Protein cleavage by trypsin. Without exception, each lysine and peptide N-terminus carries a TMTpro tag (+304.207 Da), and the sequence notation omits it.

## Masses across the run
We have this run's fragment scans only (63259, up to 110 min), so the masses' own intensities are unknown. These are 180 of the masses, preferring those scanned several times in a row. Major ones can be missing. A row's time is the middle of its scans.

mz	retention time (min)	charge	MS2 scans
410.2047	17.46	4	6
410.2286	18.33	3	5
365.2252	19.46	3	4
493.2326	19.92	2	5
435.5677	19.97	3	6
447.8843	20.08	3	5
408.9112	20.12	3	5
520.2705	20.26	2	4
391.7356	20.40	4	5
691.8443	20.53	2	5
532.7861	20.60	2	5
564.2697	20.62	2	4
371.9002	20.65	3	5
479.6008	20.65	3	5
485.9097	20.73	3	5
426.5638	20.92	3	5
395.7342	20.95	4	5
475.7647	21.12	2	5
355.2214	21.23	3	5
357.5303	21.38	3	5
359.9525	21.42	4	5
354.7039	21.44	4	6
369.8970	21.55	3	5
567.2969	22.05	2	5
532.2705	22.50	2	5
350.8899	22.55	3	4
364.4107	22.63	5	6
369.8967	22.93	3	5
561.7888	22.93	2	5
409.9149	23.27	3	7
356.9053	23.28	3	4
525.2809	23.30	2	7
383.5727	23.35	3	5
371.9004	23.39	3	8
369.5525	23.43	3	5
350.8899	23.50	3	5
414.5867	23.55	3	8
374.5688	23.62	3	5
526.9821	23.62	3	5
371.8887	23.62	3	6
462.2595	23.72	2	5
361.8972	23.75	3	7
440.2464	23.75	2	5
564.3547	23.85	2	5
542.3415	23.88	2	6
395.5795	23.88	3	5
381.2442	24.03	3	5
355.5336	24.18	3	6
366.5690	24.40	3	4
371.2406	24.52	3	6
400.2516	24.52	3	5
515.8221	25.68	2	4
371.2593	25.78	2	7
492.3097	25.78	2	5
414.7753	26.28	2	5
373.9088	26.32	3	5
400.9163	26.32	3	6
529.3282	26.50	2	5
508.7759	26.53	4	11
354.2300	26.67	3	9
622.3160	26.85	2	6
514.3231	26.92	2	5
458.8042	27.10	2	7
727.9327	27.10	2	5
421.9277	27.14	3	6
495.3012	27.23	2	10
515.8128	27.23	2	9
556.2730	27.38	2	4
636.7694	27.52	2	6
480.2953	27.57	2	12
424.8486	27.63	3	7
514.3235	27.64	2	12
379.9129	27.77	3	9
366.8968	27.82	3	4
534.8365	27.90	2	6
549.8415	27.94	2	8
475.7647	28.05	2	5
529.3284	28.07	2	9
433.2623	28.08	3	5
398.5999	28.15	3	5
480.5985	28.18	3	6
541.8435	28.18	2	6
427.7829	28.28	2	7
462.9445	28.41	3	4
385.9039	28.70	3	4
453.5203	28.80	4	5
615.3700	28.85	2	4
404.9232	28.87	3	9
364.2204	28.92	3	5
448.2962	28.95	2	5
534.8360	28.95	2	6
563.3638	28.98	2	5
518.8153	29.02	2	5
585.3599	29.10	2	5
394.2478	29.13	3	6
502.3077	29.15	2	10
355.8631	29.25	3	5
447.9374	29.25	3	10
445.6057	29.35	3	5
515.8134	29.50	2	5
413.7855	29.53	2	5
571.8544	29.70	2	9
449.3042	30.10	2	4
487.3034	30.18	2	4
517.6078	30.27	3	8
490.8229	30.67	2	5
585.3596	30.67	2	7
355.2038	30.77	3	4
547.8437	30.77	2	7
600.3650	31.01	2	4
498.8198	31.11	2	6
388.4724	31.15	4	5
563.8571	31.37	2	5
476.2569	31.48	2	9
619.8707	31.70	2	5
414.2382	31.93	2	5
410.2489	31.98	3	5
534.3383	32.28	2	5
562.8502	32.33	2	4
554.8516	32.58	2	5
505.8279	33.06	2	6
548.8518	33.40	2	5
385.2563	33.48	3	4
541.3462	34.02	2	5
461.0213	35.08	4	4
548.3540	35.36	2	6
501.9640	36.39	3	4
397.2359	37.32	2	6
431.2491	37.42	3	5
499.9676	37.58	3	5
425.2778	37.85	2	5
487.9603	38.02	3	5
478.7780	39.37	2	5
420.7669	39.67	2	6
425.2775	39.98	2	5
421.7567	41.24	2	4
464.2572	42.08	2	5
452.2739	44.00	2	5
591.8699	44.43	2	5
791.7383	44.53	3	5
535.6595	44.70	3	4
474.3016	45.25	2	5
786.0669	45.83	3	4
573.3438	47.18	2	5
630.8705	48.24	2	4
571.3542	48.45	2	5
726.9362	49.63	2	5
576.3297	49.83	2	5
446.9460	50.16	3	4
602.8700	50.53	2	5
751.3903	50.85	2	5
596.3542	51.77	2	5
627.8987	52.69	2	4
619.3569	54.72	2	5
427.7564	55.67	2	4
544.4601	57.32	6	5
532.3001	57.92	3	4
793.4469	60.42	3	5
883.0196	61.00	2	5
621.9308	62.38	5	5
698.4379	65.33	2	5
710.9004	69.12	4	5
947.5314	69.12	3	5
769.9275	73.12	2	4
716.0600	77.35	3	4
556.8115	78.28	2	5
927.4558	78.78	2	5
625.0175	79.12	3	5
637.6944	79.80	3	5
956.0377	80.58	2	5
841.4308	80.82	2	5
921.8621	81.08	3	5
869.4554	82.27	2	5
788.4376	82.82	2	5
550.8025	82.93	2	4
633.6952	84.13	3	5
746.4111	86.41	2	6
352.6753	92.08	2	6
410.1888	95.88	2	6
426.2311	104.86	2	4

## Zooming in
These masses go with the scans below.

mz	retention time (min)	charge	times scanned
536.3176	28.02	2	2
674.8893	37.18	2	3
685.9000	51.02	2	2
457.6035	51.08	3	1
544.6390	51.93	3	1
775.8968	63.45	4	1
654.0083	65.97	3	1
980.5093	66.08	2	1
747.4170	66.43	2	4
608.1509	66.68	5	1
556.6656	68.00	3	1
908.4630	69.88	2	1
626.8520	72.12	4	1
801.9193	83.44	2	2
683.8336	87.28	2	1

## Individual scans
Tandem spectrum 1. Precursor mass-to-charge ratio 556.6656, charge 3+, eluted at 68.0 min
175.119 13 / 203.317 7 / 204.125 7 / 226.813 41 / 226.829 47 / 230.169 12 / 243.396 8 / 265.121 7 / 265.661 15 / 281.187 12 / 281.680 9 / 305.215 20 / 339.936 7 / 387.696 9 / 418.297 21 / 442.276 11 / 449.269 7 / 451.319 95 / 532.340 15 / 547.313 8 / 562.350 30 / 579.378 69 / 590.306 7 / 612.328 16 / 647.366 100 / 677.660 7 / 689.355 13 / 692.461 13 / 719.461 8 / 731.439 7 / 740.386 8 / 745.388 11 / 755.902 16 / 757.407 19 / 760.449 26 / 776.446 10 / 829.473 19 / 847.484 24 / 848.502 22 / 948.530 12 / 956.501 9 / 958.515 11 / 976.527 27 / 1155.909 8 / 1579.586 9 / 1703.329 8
Identified fragments: 451.319 (y1) | 579.378 (y2) | 692.461 (y3) | 418.297 (b1) | 532.340 (b2) | 647.366 (b3) | 760.449 (b4) | 847.484 (b5) | 976.527 (b6) | 562.350 (y2-NH3) | 281.680 (y2-NH3++) | 829.473 (b5-H2O) | 958.515 (b6-H2O) | 948.530 (a6) | 305.215 (tag ion)
Possible sequences:
1) LNDLSEIQK, probability 0.99

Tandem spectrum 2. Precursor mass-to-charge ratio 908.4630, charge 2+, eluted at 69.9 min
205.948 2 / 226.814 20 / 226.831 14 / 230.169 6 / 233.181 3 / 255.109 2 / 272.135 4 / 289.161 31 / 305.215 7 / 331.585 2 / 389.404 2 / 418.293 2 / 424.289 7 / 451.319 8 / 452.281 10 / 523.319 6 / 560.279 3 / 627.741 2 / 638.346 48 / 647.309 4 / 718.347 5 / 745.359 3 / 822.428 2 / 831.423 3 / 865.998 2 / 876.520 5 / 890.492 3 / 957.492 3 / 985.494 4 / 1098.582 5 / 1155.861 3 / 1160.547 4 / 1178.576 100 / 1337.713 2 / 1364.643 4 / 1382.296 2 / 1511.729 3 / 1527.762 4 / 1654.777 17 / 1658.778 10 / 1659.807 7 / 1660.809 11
Identified fragments: 289.161 (y2) | 560.279 (y5) | 647.309 (y6) | 718.347 (y7) | 831.423 (y8) | 1178.576 (y11) | 1364.643 (y13) | 452.281 (b1) | 523.319 (b2) | 638.346 (b3) | 822.428 (b5) | 985.494 (b6) | 1098.582 (b7) | 1527.762 (b12) | 272.135 (y2-NH3) | 1337.713 (b10-H2O) | 424.289 (a1) | 957.492 (a6) | 305.215 (tag ion)
Possible sequences:
1) FADPSYLASVGDNR, probability 0.99

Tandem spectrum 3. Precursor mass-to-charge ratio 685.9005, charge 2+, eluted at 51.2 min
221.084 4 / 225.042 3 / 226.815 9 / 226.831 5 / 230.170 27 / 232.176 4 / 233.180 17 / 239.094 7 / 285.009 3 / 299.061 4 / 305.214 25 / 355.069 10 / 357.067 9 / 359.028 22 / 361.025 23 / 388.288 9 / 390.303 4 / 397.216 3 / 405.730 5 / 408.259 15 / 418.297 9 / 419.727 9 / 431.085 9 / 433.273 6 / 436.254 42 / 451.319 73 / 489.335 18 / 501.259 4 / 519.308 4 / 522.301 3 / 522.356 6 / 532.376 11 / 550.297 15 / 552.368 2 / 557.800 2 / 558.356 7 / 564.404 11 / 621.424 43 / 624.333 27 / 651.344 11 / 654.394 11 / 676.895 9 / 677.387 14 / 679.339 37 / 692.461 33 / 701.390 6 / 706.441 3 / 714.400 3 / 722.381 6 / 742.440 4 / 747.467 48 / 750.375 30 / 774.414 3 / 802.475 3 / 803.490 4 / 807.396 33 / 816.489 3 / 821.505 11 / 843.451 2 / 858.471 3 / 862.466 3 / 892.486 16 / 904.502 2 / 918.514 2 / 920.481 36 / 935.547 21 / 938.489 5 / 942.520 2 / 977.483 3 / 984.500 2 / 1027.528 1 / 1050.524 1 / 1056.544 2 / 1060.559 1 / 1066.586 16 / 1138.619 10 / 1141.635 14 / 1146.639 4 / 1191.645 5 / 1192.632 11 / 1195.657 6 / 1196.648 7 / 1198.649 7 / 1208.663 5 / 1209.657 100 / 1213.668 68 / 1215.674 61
Identified fragments: 451.319 (y1) | 564.404 (y2) | 621.424 (y3) | 692.461 (y4) | 821.505 (y5) | 935.547 (y6) | 436.254 (b1) | 550.297 (b2) | 679.339 (b3) | 750.375 (b4) | 807.396 (b5) | 920.481 (b6) | 803.490 (y5-H2O) | 918.514 (y6-NH3) | 408.259 (a1) | 522.301 (a2) | 651.344 (a3) | 722.381 (a4) | 892.486 (a6) | 676.895 (p-H2O++) | 677.387 (p-NH3++) | 305.214 (tag ion)
Possible sequences:
1) MNEAGIK, probability 0.99

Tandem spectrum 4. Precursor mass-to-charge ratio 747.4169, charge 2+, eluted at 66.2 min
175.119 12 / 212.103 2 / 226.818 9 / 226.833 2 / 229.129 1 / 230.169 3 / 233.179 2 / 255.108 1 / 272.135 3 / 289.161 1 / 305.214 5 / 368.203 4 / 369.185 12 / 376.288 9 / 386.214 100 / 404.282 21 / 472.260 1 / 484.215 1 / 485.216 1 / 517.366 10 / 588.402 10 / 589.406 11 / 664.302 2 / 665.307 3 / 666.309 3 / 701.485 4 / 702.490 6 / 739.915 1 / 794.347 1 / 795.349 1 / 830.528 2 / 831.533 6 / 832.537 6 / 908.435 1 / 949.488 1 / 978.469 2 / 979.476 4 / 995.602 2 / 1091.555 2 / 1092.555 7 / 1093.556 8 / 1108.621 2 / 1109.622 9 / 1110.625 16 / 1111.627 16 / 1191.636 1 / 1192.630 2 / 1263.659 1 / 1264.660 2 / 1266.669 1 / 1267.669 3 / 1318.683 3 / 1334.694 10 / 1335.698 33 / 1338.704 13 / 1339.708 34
Identified fragments: 175.119 (y1) | 289.161 (y2) | 386.214 (y3) | 664.302 (y5) | 404.282 (b1) | 517.366 (b2) | 588.402 (b3) | 701.485 (b4) | 830.528 (b5) | 1108.621 (b7) | 272.135 (y2-NH3) | 368.203 (y3-H2O) | 369.185 (y3-NH3) | 484.215 (y4-NH3) | 376.288 (a1) | 212.103 (int. PN) | 305.214 (tag ion)
Possible sequences:
1) VIAIEYDPNR, probability 0.99

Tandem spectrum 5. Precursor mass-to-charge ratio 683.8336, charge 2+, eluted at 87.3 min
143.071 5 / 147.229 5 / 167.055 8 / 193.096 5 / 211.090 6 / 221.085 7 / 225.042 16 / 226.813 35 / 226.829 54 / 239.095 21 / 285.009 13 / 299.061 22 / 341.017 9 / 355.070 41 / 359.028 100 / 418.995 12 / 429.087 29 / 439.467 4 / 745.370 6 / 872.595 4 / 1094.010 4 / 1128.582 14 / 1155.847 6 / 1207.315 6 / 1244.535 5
Identified fragments: -
Possible sequences: no confident match

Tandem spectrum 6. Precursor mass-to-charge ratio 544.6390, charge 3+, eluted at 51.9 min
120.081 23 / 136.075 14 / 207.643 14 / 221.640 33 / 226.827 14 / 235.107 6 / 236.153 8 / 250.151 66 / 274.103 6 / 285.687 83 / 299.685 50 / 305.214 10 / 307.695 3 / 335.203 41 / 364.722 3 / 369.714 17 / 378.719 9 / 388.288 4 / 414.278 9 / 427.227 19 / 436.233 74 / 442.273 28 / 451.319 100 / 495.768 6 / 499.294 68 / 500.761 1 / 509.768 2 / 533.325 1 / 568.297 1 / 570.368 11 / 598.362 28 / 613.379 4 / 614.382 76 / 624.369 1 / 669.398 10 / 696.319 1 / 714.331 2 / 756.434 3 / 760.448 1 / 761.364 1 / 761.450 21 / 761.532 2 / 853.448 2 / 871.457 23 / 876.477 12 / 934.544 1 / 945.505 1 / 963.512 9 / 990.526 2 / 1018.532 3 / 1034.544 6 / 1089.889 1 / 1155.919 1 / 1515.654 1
Identified fragments: 451.319 (y1) | 614.382 (y2) | 307.695 (y2++) | 761.450 (y3) | 876.477 (y4) | 963.512 (y5) | 1034.544 (y6) | 442.273 (b1) | 221.640 (b1++) | 499.294 (b2) | 250.151 (b2++) | 598.362 (b3) | 299.685 (b3++) | 669.398 (b4) | 335.203 (b4++) | 756.434 (b5) | 378.719 (b5++) | 871.457 (b6) | 436.233 (b6++) | 1018.532 (b7) | 509.768 (b7++) | 945.505 (y5-H2O) | 369.714 (b5-H2O++) | 853.448 (b6-H2O) | 427.227 (b6-H2O++) | 500.761 (b7-H2O++) | 414.278 (a1) | 570.368 (a3) | 990.526 (a7) | 274.103 (int. ASD) | 120.081 (F immonium) | 136.075 (Y immonium) | 305.214 (tag ion)
Possible sequences:
1) HGVASDFYK, probability 0.99

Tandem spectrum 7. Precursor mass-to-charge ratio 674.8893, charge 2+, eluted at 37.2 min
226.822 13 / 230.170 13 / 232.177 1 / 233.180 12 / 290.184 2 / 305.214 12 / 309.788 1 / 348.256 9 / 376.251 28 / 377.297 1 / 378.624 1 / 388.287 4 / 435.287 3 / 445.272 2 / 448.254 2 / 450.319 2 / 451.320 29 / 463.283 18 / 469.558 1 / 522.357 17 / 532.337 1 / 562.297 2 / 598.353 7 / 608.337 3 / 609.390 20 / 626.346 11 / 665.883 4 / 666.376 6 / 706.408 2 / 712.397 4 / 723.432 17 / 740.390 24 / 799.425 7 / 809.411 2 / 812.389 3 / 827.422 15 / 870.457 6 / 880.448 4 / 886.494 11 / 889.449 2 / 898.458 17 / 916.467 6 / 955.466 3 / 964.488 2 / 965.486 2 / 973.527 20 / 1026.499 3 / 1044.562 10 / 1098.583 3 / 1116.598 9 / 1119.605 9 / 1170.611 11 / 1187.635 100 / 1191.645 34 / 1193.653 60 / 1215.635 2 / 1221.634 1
Identified fragments: 451.320 (y1) | 522.357 (y2) | 609.390 (y3) | 723.432 (y4) | 886.494 (y5) | 973.527 (y6) | 376.251 (b1) | 463.283 (b2) | 626.346 (b3) | 740.390 (b4) | 827.422 (b5) | 898.458 (b6) | 706.408 (y4-NH3) | 445.272 (b2-H2O) | 608.337 (b3-H2O) | 809.411 (b5-H2O) | 880.448 (b6-H2O) | 348.256 (a1) | 435.287 (a2) | 598.353 (a3) | 712.397 (a4) | 799.425 (a5) | 665.883 (p-H2O++) | 666.376 (p-NH3++) | 305.214 (tag ion)
Possible sequences:
1) ASYNSAK, probability 0.99

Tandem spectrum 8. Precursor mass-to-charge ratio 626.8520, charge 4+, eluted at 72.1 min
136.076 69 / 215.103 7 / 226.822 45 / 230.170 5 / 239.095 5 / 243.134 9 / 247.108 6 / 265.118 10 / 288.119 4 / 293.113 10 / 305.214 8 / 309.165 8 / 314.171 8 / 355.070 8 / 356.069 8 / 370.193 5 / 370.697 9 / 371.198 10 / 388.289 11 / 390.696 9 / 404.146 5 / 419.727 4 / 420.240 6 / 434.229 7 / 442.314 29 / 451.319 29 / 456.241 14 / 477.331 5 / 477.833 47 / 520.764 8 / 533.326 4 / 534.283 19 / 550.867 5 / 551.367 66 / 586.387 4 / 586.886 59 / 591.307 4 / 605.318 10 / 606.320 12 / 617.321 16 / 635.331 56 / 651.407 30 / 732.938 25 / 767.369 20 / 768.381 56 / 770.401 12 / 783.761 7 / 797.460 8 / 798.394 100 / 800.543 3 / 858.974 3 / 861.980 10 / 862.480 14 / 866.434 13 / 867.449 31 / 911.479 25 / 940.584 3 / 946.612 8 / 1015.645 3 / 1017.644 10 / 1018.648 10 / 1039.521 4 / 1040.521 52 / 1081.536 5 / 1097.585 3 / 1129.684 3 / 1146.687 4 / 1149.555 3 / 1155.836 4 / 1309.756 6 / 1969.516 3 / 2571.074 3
Identified fragments: 451.319 (y1) | 442.314 (y2++) | 477.833 (y3++) | 551.367 (y4++) | 586.886 (y5++) | 651.407 (y6++) | 732.938 (y7++) | 797.460 (y8++) | 534.283 (b2) | 635.331 (b3) | 798.394 (b4) | 911.479 (b5) | 1040.521 (b6) | 617.321 (b3-H2O) | 770.401 (a4) | 243.134 (int. LE) | 247.108 (int. TY-H2O) | 265.118 (int. TY) | 293.113 (int. EY) | 136.076 (Y immonium) | 305.214 (tag ion)
Possible sequences:
1) NDTYLEYEAFAKK, probability 0.98

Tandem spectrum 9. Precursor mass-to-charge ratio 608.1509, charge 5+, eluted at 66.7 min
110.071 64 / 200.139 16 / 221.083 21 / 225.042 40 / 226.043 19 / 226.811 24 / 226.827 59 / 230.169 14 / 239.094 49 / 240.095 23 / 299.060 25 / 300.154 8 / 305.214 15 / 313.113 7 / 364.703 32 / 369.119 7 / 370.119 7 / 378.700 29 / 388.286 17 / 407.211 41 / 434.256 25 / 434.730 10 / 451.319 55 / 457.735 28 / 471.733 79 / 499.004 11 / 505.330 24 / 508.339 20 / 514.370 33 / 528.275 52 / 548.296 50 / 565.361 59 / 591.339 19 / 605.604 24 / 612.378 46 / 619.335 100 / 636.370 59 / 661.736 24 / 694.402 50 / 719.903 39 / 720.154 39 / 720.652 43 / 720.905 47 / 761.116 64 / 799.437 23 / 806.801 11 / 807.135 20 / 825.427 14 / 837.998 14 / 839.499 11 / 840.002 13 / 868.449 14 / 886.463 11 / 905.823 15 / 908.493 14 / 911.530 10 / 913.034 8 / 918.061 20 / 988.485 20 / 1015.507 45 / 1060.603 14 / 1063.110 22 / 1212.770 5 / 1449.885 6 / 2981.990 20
Identified fragments: 514.370 (y4) | 918.061 (y10++) | 612.378 (y10+++) | 761.116 (y14+++) | 806.801 (y15+++) | 434.256 (b1) | 548.296 (b2) | 619.335 (b3) | 378.700 (b4++) | 407.211 (b5++) | 471.733 (b6++) | 528.275 (b7++) | 591.339 (a3) | 300.154 (int. GEL) | 110.071 (H immonium) | 305.214 (tag ion) | 807.135 (y15+++ 13C)
Possible sequences:
1) ENAHGELFPEDKKDILIR, probability 0.95

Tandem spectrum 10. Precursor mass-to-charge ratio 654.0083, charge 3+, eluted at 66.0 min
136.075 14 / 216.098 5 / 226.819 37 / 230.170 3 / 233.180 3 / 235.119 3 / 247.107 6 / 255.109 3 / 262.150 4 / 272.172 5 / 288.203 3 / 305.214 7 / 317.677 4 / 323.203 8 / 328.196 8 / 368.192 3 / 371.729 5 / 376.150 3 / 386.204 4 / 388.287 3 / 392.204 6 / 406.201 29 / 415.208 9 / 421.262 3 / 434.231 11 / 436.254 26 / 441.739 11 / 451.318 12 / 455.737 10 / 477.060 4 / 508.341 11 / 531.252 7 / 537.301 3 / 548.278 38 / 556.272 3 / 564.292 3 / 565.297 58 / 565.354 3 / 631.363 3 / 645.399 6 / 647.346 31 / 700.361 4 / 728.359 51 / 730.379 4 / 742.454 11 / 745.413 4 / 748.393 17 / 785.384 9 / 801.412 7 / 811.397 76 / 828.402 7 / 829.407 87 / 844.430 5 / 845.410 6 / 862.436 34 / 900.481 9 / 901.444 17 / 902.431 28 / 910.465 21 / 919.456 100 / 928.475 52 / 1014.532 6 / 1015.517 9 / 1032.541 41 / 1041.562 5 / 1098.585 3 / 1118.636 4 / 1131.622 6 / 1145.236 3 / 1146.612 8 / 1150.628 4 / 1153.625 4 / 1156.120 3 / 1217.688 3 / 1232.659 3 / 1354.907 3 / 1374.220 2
Identified fragments: 262.150 (y2) | 434.231 (y4) | 548.278 (y5) | 647.346 (y6) | 748.393 (y7) | 862.436 (y8) | 919.456 (y9) | 1032.541 (y10) | 1232.659 (y12) | 436.254 (b1) | 565.297 (b2) | 728.359 (b3) | 829.407 (b4) | 928.475 (b5) | 1041.562 (b6) | 1098.585 (b7) | 531.252 (y5-NH3) | 730.379 (y7-H2O) | 844.430 (y8-H2O) | 845.410 (y8-NH3) | 901.444 (y9-H2O) | 902.431 (y9-NH3) | 1014.532 (y10-H2O) | 1015.517 (y10-NH3) | 811.397 (b4-H2O) | 910.465 (b5-H2O) | 537.301 (a2) | 700.361 (a3) | 801.412 (a4) | 900.481 (a5) | 216.098 (int. NT) | 386.204 (int. IGNT) | 136.075 (Y immonium) | 305.214 (tag ion)
Possible sequences:
1) MEYTVIGNTVNTASR, probability 0.99

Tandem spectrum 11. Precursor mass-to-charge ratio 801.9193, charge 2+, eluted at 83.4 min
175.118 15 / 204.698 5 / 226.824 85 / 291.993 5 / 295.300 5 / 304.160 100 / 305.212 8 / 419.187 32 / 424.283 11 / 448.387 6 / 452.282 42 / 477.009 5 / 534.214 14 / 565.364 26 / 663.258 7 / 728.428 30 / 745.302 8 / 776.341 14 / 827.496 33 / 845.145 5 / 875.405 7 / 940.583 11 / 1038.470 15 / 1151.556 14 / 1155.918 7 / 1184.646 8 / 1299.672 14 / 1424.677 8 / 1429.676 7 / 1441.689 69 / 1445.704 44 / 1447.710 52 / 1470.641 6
Identified fragments: 175.118 (y1) | 304.160 (y2) | 419.187 (y3) | 534.214 (y4) | 663.258 (y5) | 776.341 (y6) | 875.405 (y7) | 1038.470 (y8) | 1151.556 (y9) | 452.282 (b1) | 565.364 (b2) | 728.428 (b3) | 827.496 (b4) | 940.583 (b5) | 1184.646 (b7) | 1299.672 (b8) | 424.283 (a1) | 305.212 (tag ion)
Possible sequences:
1) FIYVLEDDER, probability 0.99

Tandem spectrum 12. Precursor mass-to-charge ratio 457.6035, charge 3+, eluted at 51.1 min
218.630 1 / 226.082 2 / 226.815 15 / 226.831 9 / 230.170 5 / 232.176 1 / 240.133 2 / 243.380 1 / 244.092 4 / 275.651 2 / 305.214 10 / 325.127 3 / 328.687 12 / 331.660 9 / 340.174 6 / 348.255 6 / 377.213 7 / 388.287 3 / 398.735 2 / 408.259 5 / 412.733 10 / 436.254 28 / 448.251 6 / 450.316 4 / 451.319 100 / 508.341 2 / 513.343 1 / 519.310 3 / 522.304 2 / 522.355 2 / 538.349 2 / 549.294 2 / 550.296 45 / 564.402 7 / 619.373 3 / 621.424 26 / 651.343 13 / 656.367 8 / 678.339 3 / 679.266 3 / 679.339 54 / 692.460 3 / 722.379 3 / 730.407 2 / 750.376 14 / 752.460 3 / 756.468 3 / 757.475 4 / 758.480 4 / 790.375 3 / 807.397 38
The same neutral mass as scan 3, at another charge and at about the same time. Recurring here: scan 3's b2, b3, b4, b5, y1, y2, y3 and y4.
Identified fragments: 451.319 (y1) | 564.402 (y2) | 621.424 (y3) | 692.460 (y4) | 436.254 (b1) | 550.296 (b2) | 679.339 (b3) | 750.376 (b4) | 807.397 (b5) | 790.375 (b5-NH3) | 408.259 (a1) | 522.304 (a2) | 651.343 (a3) | 722.379 (a4) | 226.082 (int. NE-H2O) | 244.092 (int. NE) | 305.214 (tag ion)
Possible sequences:
1) MNEAGIK, probability 0.99

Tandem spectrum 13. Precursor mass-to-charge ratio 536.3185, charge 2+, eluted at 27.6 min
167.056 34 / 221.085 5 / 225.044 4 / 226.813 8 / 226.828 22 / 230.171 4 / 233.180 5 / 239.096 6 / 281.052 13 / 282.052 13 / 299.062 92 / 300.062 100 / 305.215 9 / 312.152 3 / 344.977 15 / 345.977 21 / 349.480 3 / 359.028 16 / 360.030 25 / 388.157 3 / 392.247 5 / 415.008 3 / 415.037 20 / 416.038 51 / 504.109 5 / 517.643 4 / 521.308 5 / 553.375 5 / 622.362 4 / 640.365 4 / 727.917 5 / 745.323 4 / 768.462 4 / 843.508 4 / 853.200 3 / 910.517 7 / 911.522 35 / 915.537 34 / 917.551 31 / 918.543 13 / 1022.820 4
Identified fragments: -
Possible sequences: unknown

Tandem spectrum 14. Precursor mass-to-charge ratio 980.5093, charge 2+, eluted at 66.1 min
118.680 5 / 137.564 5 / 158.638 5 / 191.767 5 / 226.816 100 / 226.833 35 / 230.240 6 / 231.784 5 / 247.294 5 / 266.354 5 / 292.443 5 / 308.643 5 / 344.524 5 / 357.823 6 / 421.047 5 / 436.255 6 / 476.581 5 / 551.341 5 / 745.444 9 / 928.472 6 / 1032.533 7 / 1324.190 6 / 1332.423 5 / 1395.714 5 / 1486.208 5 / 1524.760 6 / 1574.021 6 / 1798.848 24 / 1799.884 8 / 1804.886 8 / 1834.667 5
The same neutral mass as scan 10, at another charge and at about the same time. The peaks in common include that scan's b1, b5 and y10.
Identified fragments: 1032.533 (y10) | 1395.714 (y13) | 1524.760 (y14) | 436.255 (b1) | 928.472 (b5)
Possible sequences:
1) MEYTVIGNTVNTASR, probability 0.60

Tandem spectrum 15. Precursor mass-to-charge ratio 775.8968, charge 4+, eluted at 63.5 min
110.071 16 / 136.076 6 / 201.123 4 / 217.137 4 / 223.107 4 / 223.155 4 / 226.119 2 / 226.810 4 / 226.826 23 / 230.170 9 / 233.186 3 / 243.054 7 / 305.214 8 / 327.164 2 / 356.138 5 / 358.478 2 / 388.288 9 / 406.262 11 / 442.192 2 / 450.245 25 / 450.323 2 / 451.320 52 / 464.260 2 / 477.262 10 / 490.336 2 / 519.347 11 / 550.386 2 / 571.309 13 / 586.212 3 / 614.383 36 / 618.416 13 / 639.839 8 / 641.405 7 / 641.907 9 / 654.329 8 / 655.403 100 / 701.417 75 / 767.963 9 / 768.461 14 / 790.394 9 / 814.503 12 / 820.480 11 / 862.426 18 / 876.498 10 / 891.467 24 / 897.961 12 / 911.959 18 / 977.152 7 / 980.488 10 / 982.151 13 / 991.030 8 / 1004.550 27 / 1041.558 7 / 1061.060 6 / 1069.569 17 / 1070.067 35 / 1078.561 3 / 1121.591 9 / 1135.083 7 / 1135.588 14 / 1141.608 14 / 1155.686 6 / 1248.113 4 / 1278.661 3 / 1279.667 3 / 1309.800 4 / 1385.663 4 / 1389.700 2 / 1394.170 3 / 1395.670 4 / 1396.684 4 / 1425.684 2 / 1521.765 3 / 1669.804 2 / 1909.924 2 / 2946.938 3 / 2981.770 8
Identified fragments: 450.245 (y3) | 891.467 (y7) | 1004.550 (y8) | 1141.608 (y9) | 571.309 (y9++) | 1278.661 (y10) | 639.839 (y10++) | 477.262 (b2) | 790.394 (b9++) | 862.426 (b11++) | 911.959 (b12++) | 980.488 (b13++) | 464.260 (int. HLNV) | 110.071 (H immonium) | 136.076 (Y immonium) | 305.214 (tag ion) | 1279.667 (y10 13C)
Possible sequences:
1) GDYGGYKDDSGVHHLNVLDFQR, probability 0.90

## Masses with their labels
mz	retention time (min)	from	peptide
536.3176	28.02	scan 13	unassigned
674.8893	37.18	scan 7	ASYNSAK
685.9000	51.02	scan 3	MNEAGIK
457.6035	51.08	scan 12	MNEAGIK
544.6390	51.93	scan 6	HGVASDFYK
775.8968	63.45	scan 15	GDYGGYKDDSGVHHLNVLDFQR
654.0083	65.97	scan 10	MEYTVIGNTVNTASR
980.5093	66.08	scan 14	MEYTVIGNTVNTASR (uncertain)
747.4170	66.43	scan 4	VIAIEYDPNR
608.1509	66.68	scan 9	ENAHGELFPEDKKDILIR
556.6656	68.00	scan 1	LNDLSEIQK
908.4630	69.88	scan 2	FADPSYLASVGDNR
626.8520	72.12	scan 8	NDTYLEYEAFAKK
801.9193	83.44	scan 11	FIYVLEDDER
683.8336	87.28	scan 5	unassigned